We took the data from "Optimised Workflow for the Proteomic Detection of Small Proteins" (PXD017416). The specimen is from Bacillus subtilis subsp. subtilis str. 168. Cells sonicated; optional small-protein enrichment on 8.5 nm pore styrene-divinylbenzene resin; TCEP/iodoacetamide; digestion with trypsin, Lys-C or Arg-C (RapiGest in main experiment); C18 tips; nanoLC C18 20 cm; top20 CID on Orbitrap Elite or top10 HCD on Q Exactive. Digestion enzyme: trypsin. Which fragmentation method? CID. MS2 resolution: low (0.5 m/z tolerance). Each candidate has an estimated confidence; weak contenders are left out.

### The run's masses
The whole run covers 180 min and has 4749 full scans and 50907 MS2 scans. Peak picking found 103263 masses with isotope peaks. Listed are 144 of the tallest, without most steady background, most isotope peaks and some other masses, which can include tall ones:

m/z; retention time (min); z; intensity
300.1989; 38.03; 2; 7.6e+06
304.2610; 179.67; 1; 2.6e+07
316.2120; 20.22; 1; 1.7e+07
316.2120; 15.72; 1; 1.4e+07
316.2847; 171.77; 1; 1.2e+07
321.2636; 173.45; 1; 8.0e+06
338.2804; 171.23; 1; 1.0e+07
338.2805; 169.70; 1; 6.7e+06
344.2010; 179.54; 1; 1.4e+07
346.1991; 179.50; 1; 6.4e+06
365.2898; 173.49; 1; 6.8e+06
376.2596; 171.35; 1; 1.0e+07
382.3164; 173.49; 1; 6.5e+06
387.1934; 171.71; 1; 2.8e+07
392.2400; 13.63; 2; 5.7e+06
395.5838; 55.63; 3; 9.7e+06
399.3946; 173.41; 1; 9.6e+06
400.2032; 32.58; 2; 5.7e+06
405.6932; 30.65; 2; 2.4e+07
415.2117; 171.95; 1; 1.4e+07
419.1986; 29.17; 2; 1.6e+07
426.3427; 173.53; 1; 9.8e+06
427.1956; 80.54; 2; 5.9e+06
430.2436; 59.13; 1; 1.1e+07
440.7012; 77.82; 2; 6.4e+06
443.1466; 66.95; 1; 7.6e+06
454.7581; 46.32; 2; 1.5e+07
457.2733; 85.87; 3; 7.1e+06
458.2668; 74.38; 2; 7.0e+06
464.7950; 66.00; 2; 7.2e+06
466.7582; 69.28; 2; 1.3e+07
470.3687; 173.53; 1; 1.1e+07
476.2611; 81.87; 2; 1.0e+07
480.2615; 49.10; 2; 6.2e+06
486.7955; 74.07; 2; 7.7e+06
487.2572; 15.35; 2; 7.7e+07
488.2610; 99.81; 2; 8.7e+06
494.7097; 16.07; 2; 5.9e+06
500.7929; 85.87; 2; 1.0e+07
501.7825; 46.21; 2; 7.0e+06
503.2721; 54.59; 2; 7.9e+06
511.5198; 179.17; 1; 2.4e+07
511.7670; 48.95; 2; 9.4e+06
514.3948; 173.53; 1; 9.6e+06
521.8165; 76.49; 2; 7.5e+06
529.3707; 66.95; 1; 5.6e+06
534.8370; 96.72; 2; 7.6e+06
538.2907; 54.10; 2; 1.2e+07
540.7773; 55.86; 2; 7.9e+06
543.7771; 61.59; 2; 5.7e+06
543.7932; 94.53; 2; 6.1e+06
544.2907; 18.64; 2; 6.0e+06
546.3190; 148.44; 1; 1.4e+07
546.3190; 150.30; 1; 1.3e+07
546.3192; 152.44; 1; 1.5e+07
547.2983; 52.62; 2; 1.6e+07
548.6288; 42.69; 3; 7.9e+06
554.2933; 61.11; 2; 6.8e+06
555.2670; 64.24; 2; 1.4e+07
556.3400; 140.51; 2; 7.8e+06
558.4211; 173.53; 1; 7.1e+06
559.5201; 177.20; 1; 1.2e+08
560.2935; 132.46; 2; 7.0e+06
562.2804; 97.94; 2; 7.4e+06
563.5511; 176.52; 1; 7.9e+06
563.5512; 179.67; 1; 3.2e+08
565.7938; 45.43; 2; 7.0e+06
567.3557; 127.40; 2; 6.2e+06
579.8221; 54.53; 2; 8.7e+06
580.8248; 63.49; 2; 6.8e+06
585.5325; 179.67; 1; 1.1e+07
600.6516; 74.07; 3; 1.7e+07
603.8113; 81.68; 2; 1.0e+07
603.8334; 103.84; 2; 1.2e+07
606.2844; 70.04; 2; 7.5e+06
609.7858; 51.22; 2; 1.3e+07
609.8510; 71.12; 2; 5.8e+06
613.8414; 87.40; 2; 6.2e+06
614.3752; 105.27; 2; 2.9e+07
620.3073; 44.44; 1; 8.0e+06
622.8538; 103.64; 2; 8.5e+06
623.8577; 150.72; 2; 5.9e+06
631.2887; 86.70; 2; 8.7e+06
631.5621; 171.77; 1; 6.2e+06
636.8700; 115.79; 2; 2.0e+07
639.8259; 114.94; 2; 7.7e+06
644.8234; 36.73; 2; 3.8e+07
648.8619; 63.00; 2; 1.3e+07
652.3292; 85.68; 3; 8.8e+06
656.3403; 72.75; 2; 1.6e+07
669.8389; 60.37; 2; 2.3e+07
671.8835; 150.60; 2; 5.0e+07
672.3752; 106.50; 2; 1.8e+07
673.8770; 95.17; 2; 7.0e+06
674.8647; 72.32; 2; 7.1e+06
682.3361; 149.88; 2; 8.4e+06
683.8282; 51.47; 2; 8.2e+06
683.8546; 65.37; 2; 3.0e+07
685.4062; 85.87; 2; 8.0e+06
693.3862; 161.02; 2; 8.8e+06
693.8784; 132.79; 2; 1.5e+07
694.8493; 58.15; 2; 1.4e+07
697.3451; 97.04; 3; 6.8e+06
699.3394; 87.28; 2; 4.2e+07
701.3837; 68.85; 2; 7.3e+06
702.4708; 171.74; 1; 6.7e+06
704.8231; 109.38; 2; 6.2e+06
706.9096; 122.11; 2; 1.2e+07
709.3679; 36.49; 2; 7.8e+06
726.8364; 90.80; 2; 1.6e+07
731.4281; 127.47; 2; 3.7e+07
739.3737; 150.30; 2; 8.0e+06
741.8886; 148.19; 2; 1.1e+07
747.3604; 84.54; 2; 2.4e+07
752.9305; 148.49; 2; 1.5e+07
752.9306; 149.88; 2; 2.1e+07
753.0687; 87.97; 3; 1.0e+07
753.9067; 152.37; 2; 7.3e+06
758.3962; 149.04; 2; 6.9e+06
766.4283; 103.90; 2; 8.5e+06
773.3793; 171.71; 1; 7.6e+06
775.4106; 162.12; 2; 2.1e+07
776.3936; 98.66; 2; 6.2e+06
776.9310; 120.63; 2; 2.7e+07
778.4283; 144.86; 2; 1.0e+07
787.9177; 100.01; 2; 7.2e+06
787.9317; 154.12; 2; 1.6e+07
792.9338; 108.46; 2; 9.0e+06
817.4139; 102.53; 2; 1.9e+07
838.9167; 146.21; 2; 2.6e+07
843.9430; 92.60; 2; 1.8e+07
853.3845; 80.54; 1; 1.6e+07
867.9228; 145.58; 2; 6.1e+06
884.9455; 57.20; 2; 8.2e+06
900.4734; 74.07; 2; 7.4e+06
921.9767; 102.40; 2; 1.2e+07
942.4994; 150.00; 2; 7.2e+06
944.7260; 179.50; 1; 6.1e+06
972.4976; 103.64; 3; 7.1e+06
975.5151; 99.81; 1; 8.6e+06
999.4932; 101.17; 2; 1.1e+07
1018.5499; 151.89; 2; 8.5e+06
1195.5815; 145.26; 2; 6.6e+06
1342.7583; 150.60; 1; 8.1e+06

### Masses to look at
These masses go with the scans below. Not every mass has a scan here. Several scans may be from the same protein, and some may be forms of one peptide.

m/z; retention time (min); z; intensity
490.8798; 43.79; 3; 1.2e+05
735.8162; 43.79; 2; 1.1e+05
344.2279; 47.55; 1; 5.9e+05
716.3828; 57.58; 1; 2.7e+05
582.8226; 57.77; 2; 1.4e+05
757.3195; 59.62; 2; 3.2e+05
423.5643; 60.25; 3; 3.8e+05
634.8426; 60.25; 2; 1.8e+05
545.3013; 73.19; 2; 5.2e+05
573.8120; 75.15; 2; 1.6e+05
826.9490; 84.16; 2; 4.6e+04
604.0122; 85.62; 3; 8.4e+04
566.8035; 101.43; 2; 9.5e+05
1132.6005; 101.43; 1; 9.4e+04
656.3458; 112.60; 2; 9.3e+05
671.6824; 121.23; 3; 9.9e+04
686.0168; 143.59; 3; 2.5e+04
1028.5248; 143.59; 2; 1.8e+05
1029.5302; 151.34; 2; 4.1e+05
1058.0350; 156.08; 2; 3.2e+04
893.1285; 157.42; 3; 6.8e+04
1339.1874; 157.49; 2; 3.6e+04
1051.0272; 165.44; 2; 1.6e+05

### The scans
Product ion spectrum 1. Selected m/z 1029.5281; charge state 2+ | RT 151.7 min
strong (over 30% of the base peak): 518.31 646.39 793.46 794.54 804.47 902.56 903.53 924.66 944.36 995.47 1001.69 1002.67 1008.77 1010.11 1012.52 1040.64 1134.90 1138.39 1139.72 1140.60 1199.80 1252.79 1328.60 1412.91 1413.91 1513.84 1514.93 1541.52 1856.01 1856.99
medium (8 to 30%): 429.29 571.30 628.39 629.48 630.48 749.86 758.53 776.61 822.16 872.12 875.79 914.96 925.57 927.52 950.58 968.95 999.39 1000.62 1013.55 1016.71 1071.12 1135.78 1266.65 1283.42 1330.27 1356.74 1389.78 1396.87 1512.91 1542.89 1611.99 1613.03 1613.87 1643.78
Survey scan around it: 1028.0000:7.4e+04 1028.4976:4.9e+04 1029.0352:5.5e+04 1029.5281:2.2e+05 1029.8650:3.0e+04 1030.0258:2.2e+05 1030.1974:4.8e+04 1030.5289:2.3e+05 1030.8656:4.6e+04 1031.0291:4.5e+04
Peak labels: y5 (518.31), y6 +Q (646.39), y7 +F (793.46), y8 +M (924.66), y10 +VD (1138.39), y13 +TC[Carbamidomethyl]L (1512.91), y14 +V (1611.99), b12 (1412.91), y6-H2O (628.39), y16-H2O(2+) (927.52), b4-H2O (429.29), b6-H2O (629.48), b8-H2O (902.56), b12 isotope (1413.91)
Putative peptide: VSLFVTC[Carbamidomethyl]LVDMFQTNVGK - 0.90
Protein: Lactate utilization protein A (lutA, O07020)

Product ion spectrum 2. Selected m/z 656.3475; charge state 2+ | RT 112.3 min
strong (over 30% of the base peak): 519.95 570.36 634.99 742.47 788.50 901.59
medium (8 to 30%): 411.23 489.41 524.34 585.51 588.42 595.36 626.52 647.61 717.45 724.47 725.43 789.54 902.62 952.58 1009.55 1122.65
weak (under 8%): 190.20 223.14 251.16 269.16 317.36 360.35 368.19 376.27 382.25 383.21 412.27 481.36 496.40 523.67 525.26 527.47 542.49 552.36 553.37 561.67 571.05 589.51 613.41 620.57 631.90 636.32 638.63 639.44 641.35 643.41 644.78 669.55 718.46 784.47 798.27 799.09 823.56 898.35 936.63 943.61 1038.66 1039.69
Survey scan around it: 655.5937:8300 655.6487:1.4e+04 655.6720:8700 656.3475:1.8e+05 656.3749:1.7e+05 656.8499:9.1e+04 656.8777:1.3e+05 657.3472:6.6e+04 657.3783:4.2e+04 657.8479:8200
Peak labels: y3 +NSR (376.27), y4 +L (489.41), y5 +V (588.42), y6 +E (717.45), y7 +A (788.50), y8 +I (901.59), y9 +H (1038.66), y9(2+) (519.95), y10(2+) +M (585.51), b3 +[Carbamyl]-VMH (411.23), b4 +I (524.34), b5 +A (595.36), b6 +E (724.47), b7 +V (823.56), b8 +L (936.63), y5-H2O (570.36), a3 (383.21), a4 (496.40), prec-H2O(2+) (647.61), b3 isotope (412.27), b4 isotope (525.26), y5 isotope (589.51), y6 isotope (718.46), y7 isotope (789.54), y8 isotope (902.62), y9 isotope (1039.69)
Putative peptide: [Carbamyl]-VMHIAEVLNSR - 0.80 / other - 0.20
Protein: Lactate utilization protein A (lutA, O07020), if the peptide is right

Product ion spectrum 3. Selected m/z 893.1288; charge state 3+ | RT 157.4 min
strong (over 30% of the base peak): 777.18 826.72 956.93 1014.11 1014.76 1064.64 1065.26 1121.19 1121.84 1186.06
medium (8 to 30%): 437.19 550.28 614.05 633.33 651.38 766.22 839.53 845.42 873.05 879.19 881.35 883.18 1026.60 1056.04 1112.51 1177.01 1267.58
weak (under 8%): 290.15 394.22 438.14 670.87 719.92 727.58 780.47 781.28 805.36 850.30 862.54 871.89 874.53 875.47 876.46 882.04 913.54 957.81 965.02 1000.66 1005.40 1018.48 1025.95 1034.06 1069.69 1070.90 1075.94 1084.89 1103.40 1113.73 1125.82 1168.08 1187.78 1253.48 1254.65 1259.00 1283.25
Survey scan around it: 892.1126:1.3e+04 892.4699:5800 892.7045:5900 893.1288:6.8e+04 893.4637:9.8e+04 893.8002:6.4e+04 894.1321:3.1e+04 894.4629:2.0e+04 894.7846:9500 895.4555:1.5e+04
Peak labels: y7 (727.58), y12(2+) (614.05), y14(2+) +VL (719.92), y15(2+) +N (777.18), y17(2+) +IV (883.18), y18(2+) +F (956.93), y19(2+) +D (1014.11), y20(2+) +T (1064.64), y21(2+) +L (1121.19), y22(2+) +E (1186.06), y23(2+) +Y (1267.58), y23(3+) (845.42), b3 +[Carbamyl]-TYE (437.19), b4 +L (550.28), b5 +T (651.38), b6 +D (766.22), b7 +F (913.54), b8 +I (1026.60), b2-H2O (290.15), b5-H2O (633.33), y16(2+) or y8 (826.72), y20-H2O(2+) or y20-NH3(2+) (1056.04), y21-H2O(2+) or y21-NH3(2+) (1112.51), y22-H2O(2+) or y22-NH3(2+) (1177.01), b3 isotope (438.14)
Putative peptide: [Carbamyl]-TYELTDFIVNVLGVEDVGATLHTK - 0.90
Protein: Lactate utilization protein A (lutA, O07020)

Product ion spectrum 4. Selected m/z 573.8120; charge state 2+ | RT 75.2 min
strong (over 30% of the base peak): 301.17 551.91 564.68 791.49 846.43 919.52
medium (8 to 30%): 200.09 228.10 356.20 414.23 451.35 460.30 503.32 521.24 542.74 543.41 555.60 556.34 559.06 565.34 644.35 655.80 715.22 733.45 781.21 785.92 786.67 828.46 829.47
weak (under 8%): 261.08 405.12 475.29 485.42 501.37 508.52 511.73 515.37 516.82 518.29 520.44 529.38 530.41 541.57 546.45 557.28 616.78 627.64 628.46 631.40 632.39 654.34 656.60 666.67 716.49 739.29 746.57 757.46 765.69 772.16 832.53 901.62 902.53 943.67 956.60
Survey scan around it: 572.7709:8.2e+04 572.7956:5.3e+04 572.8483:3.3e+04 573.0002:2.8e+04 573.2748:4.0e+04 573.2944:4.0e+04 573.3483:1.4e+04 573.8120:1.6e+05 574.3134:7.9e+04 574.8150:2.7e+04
Peak labels: y3 +PGK (301.17), y4 +L (414.23), y5 +E (543.41), y6 +T (644.35), y7 +F (791.49), y8 +Q (919.52), y8(2+) (460.30), y9(2+) +L (516.82), b2 +[Carbamidomethyl]-GL (228.10), b3 +Q (356.20), b4 +F (503.32), b6 +TE (733.45), b7 +L (846.43), y8-H2O(2+) (451.35), b7-H2O (828.46), b7-NH3 (829.47), a2 (200.09), a4 (475.29), prec-H2O(2+) (564.68)
Putative peptide: [Carbamidomethyl]-GLQFTELPGK - 0.65 / other - 0.35
Protein: Lactate utilization protein A (lutA, O07020), if the peptide is right

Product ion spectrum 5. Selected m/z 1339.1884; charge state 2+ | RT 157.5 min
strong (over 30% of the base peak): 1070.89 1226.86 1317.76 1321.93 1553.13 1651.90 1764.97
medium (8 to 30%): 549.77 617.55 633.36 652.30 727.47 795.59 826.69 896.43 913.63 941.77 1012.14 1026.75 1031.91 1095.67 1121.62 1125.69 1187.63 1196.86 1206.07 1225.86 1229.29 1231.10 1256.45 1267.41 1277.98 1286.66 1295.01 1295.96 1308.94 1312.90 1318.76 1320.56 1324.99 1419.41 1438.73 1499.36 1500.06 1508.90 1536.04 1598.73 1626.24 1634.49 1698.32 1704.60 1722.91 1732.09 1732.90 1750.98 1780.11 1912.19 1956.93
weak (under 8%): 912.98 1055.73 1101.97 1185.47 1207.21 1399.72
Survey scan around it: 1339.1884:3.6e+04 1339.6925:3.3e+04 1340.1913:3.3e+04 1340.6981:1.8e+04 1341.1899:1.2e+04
Same neutral mass as scan 3, in a different charge state and at about the same time. Shared peaks include that scan's b7, b8, y7 and y23(2+).
Peak labels: y7 (727.47), y8 +V (826.69), y9 +D (941.77), y10 +E (1070.89), y12 +GV (1226.86), y15 +NVL (1553.13), y16 +V (1651.90), y17 +I (1764.97), y18 +F (1912.19), y23(2+) (1267.41), b7 (913.63), b8 +I (1026.75), b9 +V (1125.69), b13 (1508.90), y15-NH3 (1536.04), y20-H2O(2+) (1055.73), b5-H2O (633.36), b11-NH3 (1321.93)
Putative peptide: [Carbamyl]-TYELTDFIVNVLGVEDVGATLHTK - 0.75 / other - 0.25
Protein: Lactate utilization protein A (lutA, O07020), if the peptide is right

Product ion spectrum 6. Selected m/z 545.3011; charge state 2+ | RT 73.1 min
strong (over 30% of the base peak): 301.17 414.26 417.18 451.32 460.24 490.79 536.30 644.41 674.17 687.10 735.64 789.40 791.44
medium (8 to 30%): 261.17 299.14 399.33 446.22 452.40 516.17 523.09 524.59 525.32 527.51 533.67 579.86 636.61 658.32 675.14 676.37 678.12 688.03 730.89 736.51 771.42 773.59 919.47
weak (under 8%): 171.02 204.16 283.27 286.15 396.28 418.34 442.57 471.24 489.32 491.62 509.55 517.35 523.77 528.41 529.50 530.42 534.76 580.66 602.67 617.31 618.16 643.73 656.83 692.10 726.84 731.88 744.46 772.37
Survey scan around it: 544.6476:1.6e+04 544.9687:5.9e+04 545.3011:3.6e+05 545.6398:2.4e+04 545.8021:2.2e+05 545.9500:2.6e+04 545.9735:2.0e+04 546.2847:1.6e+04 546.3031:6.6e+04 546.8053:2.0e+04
Peak labels: y2 +GK (204.16), y3 +P (301.17), y4 +L (414.26), y6 +TE (644.41), y7 +F (791.44), y8 +Q (919.47), y8(2+) (460.24), b2 +GL (171.02), b3 +Q (299.14), b4 +F (446.22), b6 +TE (676.37), b7 +L (789.40), y5-H2O (525.32), b6-H2O (658.32), b7-H2O (771.42), prec-H2O(2+) (536.30)
Putative peptide: GLQFTELPGK - 0.99
Protein: Lactate utilization protein A (lutA, O07020)

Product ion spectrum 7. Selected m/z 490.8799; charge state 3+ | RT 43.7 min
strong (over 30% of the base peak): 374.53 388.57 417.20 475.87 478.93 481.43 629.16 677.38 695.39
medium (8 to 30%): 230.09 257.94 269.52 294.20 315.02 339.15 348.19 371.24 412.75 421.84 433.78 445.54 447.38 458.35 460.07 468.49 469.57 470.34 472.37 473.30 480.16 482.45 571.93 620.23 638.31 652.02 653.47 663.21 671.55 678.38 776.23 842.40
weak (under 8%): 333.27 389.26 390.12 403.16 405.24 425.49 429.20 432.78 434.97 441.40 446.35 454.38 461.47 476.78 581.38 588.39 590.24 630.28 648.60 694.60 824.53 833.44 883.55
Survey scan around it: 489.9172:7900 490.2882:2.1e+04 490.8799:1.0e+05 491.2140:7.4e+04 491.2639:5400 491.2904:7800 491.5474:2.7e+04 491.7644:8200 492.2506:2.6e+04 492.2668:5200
Peak labels: y3 +SVK (333.27), y5 +TF (581.38), y6 +G (638.31), y7 +G (695.39), y7(2+) (348.19), y8 +F (842.40), y8(2+) (421.84), b5 (629.16), b6 +F (776.23), b6(2+) (388.57), b7(2+) +G (417.20), b8(2+) +G (445.54), b12(2+) (663.21), b5 isotope (630.28)
Putative peptide: HNC[Carbamidomethyl]C[Carbamidomethyl]GFGGTFSVK - 0.99
Protein: Lactate utilization protein A (lutA, O07020)

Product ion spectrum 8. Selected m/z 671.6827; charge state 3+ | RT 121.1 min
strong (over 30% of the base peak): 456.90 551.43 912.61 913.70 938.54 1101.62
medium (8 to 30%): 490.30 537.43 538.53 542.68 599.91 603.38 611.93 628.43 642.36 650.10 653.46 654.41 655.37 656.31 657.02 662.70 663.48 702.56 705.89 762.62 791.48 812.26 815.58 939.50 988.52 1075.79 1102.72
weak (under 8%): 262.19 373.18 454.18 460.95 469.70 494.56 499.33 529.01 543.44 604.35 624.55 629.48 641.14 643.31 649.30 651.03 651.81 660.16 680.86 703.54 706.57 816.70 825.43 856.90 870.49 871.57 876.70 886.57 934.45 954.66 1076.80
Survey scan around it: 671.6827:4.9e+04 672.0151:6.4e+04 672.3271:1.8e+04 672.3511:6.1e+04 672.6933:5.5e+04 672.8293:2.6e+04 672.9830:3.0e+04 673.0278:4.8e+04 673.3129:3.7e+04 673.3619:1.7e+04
Peak labels: y2 +DK (262.19), y4 +VE (490.30), y5 +L (603.38), y6 +V (702.56), y7 +L (815.58), y8 +P (912.61), y8(2+) (456.90), y9 +Y (1075.79), y9(2+) (538.53), y10(2+) +F (611.93), b4 (499.33), b5 +E (628.43), b6 +Y (791.48), b7 +F (938.54), b8 +Y (1101.62), b8(2+) (551.43), b9(2+) +P (599.91), b10(2+) +L (656.31), b11(2+) +V (705.89), b12(2+) +L (762.62), b13(2+) +V (812.26), b14(2+) +E (876.70), y3-H2O (373.18), y5 isotope (604.35), y6 isotope (703.54), y7 isotope (816.70), y8 isotope (913.70), b7 isotope (939.50), y9 isotope (1076.80), b8 isotope (1102.72)
Putative peptide: IRNDEYFYPLVLVEDK - 0.99
Protein: Putative disulfide oxidoreductase YuzD (yuzD, O32118)

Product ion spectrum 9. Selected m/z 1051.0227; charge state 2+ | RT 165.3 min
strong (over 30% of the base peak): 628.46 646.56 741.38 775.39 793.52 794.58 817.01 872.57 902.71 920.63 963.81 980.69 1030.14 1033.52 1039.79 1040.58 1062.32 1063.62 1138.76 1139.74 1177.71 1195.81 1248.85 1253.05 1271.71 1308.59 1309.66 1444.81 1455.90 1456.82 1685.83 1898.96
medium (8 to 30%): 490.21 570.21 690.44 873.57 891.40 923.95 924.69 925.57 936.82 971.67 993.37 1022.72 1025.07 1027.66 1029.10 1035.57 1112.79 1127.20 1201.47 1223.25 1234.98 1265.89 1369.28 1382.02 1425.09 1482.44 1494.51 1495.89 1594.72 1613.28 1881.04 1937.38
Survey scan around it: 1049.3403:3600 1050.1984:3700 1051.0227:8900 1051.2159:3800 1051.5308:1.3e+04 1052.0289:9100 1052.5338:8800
Peak labels: y6 (646.56), y7 +F (793.52), y8 +M (924.69), y9 +D (1039.79), y10 +V (1138.76), y10(2+) (570.21), y16(2+) (936.82), b4 (490.21), b6 +VT (690.44), b8 +C[Carbamidomethyl]L (963.81), b10 +VD (1177.71), b11 +M (1308.59), b12 +F (1455.90), y13-NH3 (1495.89), y14-NH3 (1594.72), b16-NH3 (1881.04), y7 isotope (794.58), b11 isotope (1309.66)
Putative peptide: [Carbamyl]-VSLFVTC[Carbamidomethyl]LVDMFQTNVGK - 0.40 / other - 0.60
Protein: Lactate utilization protein A (lutA, O07020), if the peptide is right

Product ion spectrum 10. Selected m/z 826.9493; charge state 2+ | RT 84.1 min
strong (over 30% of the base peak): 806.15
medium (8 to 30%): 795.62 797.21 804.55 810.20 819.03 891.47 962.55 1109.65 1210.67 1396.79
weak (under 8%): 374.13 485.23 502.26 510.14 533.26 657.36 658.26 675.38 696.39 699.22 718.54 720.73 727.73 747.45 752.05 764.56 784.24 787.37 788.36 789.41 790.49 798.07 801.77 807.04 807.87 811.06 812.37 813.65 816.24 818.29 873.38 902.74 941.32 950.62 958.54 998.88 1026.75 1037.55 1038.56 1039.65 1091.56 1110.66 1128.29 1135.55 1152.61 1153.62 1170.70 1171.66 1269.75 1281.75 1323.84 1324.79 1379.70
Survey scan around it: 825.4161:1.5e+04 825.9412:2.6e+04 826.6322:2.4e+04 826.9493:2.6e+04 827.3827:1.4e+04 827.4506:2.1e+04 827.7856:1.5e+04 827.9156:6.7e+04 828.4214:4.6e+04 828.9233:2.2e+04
Peak labels: y7 (788.36), y9 +HI (1038.56), y12 +KVM (1396.79), y10-NH3 (1152.61), y12-NH3 (1379.70), y10-NH3 isotope (1153.62)
Putative peptide: [Carbamyl]-NVKVMHIAEVLNSR - 0.25 / other - 0.75
Protein: Lactate utilization protein A (lutA, O07020), if the peptide is right

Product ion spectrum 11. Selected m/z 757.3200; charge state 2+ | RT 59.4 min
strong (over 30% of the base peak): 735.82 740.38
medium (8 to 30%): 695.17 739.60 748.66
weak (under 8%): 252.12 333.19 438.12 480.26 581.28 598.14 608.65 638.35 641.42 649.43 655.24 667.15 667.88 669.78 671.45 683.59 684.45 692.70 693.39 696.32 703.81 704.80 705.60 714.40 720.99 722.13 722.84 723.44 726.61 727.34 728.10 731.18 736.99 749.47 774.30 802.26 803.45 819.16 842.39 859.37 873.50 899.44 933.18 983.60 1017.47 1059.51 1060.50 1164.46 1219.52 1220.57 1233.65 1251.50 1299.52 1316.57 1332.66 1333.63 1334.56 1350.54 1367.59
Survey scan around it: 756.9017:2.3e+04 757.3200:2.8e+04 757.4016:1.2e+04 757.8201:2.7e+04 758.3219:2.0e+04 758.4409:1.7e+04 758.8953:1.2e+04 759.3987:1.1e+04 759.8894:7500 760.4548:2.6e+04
Relative to scan 7, this peptide measures about 43.01 Da heavier. Shared peaks include that scan's y6, y7 and y8.
Peak labels: y4 (480.26), y6 +GT (638.35), y7 +G (695.17), y8 +F (842.39), y9 +G (899.44), y10 +C[Carbamidomethyl] (1059.51), y11 +C[Carbamidomethyl] (1219.52), y12 +N (1333.63), y12(2+) (667.15), b6-NH3 (802.26), y7 isotope (696.32), b6-NH3 isotope (803.45), y10 isotope (1060.50), y11 isotope (1220.57), y12 isotope (1334.56)
Putative peptide: [Carbamyl]-HNC[Carbamidomethyl]C[Carbamidomethyl]GFGGTFSVK - 0.90
Protein: Lactate utilization protein A (lutA, O07020)

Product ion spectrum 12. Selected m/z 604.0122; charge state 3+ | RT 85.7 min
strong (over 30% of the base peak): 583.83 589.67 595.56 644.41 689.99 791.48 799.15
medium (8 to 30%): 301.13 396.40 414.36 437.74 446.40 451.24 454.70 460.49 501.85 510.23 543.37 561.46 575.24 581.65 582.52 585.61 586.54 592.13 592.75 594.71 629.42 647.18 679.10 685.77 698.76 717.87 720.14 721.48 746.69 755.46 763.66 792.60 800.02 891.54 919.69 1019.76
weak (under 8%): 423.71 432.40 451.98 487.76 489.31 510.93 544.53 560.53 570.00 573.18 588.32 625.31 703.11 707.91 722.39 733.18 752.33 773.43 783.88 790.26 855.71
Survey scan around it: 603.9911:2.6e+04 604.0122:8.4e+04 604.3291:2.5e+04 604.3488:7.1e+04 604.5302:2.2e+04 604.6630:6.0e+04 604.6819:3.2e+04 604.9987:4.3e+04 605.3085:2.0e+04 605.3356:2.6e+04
Compared with scan 6, the neutral mass is about 720.43 Da heavier. Shared peaks include that scan's y3, y4, y6, y7 and y8(2+). Moved by the same mass: that scan's b2 to 891.54 (b8 here), b3 to 1019.76 (b9 here).
Peak labels: y3 +PGK (301.13), y4 +L (414.36), y5 +E (543.37), y6 +T (644.41), y7 +F (791.48), y8(2+) +Q (460.49), b4 (451.24), b6 +VK[Carbamyl] (721.48), b8 +GL (891.54), b8(2+) (446.40), b9 +Q (1019.76), b9(2+) (510.23), b10(2+) +F (583.83), b12(2+) +TE (698.76), b13(2+) +L (755.46), y7-H2O (773.43), b12-H2O(2+) (689.99), y5 isotope (544.53)
Putative peptide: LLSHVK[Carbamyl]GLQFTELPGK - 0.85 / other - 0.15
Protein: Lactate utilization protein A (lutA, O07020)

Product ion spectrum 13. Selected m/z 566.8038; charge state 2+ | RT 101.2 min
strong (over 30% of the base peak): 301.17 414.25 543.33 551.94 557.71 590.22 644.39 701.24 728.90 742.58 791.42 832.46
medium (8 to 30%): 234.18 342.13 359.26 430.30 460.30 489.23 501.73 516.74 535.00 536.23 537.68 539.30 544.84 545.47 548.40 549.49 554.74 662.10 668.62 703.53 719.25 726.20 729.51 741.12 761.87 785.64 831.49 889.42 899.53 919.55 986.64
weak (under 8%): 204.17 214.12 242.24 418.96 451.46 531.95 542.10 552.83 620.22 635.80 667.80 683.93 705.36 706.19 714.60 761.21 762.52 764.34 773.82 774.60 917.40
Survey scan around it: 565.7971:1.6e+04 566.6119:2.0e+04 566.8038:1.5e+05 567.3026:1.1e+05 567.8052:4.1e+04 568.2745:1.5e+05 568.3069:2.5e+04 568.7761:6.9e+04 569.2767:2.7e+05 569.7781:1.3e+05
Relative to scan 6, this peptide measures about 43.01 Da heavier. The peaks in common include that scan's y2, y3, y4, y6, y7, y8 and y8(2+). Shifted by that mass: that scan's b2 to 214.12, b3 to 342.13, b4 to 489.23, b6 to 719.25, b7 to 832.46.
Peak labels: y2 +GK (204.17), y3 +P (301.17), y4 +L (414.25), y5 +E (543.33), y6 +T (644.39), y7 +F (791.42), y8 +Q (919.55), y8(2+) (460.30), y9(2+) +L (516.74), b2 +[Carbamyl]-GL (214.12), b3 +Q (342.13), b4 +F (489.23), b5 +T (590.22), b6 +E (719.25), b7 +L (832.46), b6-H2O (701.24), prec-H2O(2+) (557.71)
Putative peptide: [Carbamyl]-GLQFTELPGK - 0.90
Protein: Lactate utilization protein A (lutA, O07020)

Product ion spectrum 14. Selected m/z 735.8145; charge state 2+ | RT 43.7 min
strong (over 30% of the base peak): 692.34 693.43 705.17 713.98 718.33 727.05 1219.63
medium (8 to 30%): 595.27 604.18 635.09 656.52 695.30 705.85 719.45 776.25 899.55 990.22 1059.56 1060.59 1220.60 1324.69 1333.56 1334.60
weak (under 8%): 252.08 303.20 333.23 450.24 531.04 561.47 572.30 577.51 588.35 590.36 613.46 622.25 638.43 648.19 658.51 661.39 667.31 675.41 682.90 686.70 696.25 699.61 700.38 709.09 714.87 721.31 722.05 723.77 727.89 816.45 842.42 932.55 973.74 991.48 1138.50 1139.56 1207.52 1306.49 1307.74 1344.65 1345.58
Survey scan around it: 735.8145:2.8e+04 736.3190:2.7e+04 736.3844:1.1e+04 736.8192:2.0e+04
The same neutral mass as scan 7, in a different charge state and at about the same time. Recurring here: that scan's b6, y3, y6, y7 and y8.
Peak labels: y3 +SVK (333.23), y6 +GTF (638.43), y7 +G (695.30), y8 +F (842.42), y9 +G (899.55), y10 +C[Carbamidomethyl] (1059.56), y11 +C[Carbamidomethyl] (1219.63), y12 +N (1333.56), y12(2+) (667.31), b2 +HN (252.08), b4 +C[Carbamidomethyl]C[Carbamidomethyl] (572.30), b6 +GF (776.25), b9 +GGT (991.48), b10 +F (1138.50), b12 +SV (1324.69), b7-NH3 (816.45), b11-H2O (1207.52), b12-H2O (1306.49), prec-H2O(2+) (727.05), y7 isotope (696.25), y10 isotope (1060.59), y11 isotope (1220.60), y12 isotope (1334.60)
Putative peptide: HNC[Carbamidomethyl]C[Carbamidomethyl]GFGGTFSVK - 0.99
Protein: Lactate utilization protein A (lutA, O07020)

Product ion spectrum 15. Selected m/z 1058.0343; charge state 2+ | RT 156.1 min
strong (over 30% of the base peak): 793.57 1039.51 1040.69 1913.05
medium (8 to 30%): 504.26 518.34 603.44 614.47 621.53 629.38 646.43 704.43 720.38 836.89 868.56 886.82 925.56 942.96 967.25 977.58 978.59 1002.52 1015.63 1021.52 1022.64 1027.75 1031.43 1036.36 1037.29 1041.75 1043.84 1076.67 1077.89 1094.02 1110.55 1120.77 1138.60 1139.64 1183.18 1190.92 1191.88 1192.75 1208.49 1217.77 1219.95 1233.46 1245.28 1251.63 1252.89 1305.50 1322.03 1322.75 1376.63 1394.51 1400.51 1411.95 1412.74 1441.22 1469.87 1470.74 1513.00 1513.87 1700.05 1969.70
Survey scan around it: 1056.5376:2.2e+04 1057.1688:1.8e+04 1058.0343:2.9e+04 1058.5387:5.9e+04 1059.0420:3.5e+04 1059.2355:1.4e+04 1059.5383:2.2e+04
Compared with scan 1, the neutral mass is about 57.01 Da heavier. Recurring here: that scan's y5, y6, y7, y10 and y13. Shifted by that mass: that scan's b12 to 1469.87.
Peak labels: y5 (518.34), y6 +Q (646.43), y7 +F (793.57), y9 +DM (1039.51), y10 +V (1138.60), y11 +L (1251.63), y12 +C[Carbamidomethyl] (1411.95), y13 +T (1513.00), b4 (504.26), b5 +V (603.44), b6 +T (704.43), b8 +C[Carbamidomethyl]L (977.58), b9 +V (1076.67), b10 +D (1191.88), b11 +M (1322.75), b12 +F (1469.87), y6-NH3 (629.38), y9-H2O (1021.52), y9-NH3 (1022.64), y9 isotope (1040.69), b10 isotope (1192.75), y13 isotope (1513.87)
Putative peptide: [Carbamidomethyl]-VSLFVTC[Carbamidomethyl]LVDMFQTNVGK - 0.75 / other - 0.25
Protein: Lactate utilization protein A (lutA, O07020), if the peptide is right

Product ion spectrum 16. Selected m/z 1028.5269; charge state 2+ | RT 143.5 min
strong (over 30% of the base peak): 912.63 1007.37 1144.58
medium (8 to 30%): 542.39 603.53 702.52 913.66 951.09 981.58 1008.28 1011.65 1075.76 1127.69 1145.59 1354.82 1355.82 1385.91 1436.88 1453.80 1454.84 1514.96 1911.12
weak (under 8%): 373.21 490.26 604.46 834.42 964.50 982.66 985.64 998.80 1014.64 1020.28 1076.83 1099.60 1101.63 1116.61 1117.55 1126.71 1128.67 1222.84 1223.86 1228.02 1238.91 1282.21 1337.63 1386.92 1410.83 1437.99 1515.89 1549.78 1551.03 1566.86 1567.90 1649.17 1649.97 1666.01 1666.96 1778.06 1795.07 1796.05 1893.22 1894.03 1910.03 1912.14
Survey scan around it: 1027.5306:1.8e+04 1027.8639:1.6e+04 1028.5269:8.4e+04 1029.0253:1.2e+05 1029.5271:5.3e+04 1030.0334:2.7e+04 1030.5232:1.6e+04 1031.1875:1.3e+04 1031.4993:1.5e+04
Relative to scan 8, this peptide measures about 43.01 Da heavier. Recurring here: scan 8's y4, y5, y6, y8 and y9. Moved by the same mass: scan 8's b4 to 542.39, b6 to 834.42, b7 to 981.58, b8 to 1144.58.
Peak labels: y4 (490.26), y5 +L (603.53), y6 +V (702.52), y8 +PL (912.63), y9 +Y (1075.76), y10 +F (1222.84), y11 +Y (1385.91), y12 +E (1514.96), b4 (542.39), b6 +EY (834.42), b7 +F (981.58), b8 +Y (1144.58), b10 +PL (1354.82), b11 +V (1453.80), b12 +L (1566.86), b13 +V (1666.01), b14 +E (1795.07), b15 +D (1910.03), y3-H2O (373.21), b7-NH3 (964.50), b8-H2O (1126.71), b8-NH3 (1127.69), b11-NH3 (1436.88), b14-NH3 (1778.06), a8 (1116.61), y5 isotope (604.46), y8 isotope (913.66), b7 isotope (982.66), y9 isotope (1076.83), b8-NH3 isotope (1128.67), b8 isotope (1145.59), y10 isotope (1223.86), b10 isotope (1355.82), y11 isotope (1386.92), b11-NH3 isotope (1437.99), b11 isotope (1454.84), y12 isotope (1515.89), b12 isotope (1567.90), b13 isotope (1666.96), b14 isotope (1796.05), b15 isotope (1911.12)
Putative peptide: [Carbamyl]-IRNDEYFYPLVLVEDK - 0.75 / other - 0.25
Protein: Putative disulfide oxidoreductase YuzD (yuzD, O32118), if the peptide is right

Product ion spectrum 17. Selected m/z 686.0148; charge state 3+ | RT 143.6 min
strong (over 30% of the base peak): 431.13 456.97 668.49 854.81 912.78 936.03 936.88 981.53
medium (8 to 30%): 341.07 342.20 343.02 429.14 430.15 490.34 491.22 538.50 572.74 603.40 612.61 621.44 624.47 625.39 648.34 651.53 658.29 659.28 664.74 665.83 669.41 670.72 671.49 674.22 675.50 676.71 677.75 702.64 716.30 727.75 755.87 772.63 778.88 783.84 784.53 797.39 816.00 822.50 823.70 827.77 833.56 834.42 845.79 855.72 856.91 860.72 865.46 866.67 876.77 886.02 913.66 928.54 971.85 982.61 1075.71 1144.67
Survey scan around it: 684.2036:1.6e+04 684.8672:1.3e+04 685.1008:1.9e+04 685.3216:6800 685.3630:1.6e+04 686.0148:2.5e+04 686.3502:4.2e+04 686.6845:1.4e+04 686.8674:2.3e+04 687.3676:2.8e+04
Relative to scan 8, the neutral mass is about 43.00 Da heavier. The peaks in common include scan 8's y4, y5, y6, y8, y8(2+), y9 and y9(2+). Moved by the same mass, divided by the ion's charge: scan 8's b5 to 671.49, b6 to 834.42, b7 to 981.53, b8 to 1144.67, b9(2+) to 621.44.
Peak labels: y4 (490.34), y5 +L (603.40), y6 +V (702.64), y8 +PL (912.78), y8(2+) (456.97), y9 +Y (1075.71), y9(2+) (538.50), b5 (671.49), b6 +Y (834.42), b7 +F (981.53), b8 +Y (1144.67), b9(2+) +P (621.44), b11(2+) +LV (727.75), b13(2+) +LV (833.56), y8 isotope (913.66), b7 isotope (982.61)
Putative peptide: [Carbamyl]-IRNDEYFYPLVLVEDK - 0.65 / other - 0.35
Protein: Putative disulfide oxidoreductase YuzD (yuzD, O32118), if the peptide is right

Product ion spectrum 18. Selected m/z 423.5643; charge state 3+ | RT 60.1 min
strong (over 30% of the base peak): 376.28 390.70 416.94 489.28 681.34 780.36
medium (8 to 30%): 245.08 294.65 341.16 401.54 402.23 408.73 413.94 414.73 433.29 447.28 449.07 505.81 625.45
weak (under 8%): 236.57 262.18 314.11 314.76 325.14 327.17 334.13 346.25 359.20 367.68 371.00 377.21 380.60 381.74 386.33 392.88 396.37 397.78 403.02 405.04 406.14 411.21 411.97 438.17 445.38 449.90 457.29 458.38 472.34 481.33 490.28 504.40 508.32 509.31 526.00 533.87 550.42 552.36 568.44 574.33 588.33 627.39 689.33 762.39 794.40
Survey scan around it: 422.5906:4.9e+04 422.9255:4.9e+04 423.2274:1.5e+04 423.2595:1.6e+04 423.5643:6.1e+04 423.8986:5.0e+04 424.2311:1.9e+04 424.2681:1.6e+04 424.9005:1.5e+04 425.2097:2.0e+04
Peak labels: y2 +SR (262.18), y3 +N (376.28), y4 +L (489.28), y5 +V (588.33), y5(2+) (294.65), b4 (481.33), b5 +A (552.36), b6 +E (681.34), b6(2+) (341.16), b7 +V (780.36), b7(2+) (390.70), b8(2+) +L (447.28), y2-NH3 or y4(2+) (245.08), y3 isotope (377.21), y4 isotope (490.28)
Putative peptide: VMHIAEVLNSR - 0.99
Protein: Lactate utilization protein A (lutA, O07020)

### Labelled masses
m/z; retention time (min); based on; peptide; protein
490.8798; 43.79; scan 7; HNC[Carbamidomethyl]C[Carbamidomethyl]GFGGTFSVK; lutA
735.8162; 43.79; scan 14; HNC[Carbamidomethyl]C[Carbamidomethyl]GFGGTFSVK; lutA
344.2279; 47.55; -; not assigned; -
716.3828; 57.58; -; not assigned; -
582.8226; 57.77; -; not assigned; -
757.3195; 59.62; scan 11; [Carbamyl]-HNC[Carbamidomethyl]C[Carbamidomethyl]GFGGTFSVK; lutA
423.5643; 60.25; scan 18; VMHIAEVLNSR; lutA
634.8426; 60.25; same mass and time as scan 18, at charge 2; VMHIAEVLNSR; lutA
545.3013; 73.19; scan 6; GLQFTELPGK; lutA
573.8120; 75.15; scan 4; [Carbamidomethyl]-GLQFTELPGK (uncertain); lutA, if the peptide is right
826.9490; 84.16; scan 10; [Carbamyl]-NVKVMHIAEVLNSR (only a guess); lutA, if the peptide is right
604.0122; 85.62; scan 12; LLSHVK[Carbamyl]GLQFTELPGK; lutA
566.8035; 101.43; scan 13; [Carbamyl]-GLQFTELPGK; lutA
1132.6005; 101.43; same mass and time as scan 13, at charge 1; [Carbamyl]-GLQFTELPGK; lutA
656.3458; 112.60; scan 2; [Carbamyl]-VMHIAEVLNSR (uncertain); lutA, if the peptide is right
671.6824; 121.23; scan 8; IRNDEYFYPLVLVEDK; yuzD
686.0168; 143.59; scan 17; [Carbamyl]-IRNDEYFYPLVLVEDK (uncertain); yuzD, if the peptide is right
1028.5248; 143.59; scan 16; [Carbamyl]-IRNDEYFYPLVLVEDK (uncertain); yuzD, if the peptide is right
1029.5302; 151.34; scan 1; VSLFVTC[Carbamidomethyl]LVDMFQTNVGK; lutA
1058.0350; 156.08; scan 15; [Carbamidomethyl]-VSLFVTC[Carbamidomethyl]LVDMFQTNVGK (uncertain); lutA, if the peptide is right
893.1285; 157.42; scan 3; [Carbamyl]-TYELTDFIVNVLGVEDVGATLHTK; lutA
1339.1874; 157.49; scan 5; [Carbamyl]-TYELTDFIVNVLGVEDVGATLHTK (uncertain); lutA, if the peptide is right
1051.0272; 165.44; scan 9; [Carbamyl]-VSLFVTC[Carbamidomethyl]LVDMFQTNVGK (only a guess); lutA, if the peptide is right

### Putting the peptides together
- Scans 1, 3, 6, 7, 11, 12, 13, 14 and 18: 6 peptides of Lactate utilization protein A (lutA, O07020). These scans cover residues 3-20, 107-130, 152-180 and 228-238 of its 238 residues. Scans 2, 4, 5, 9, 10 and 15 may belong here too.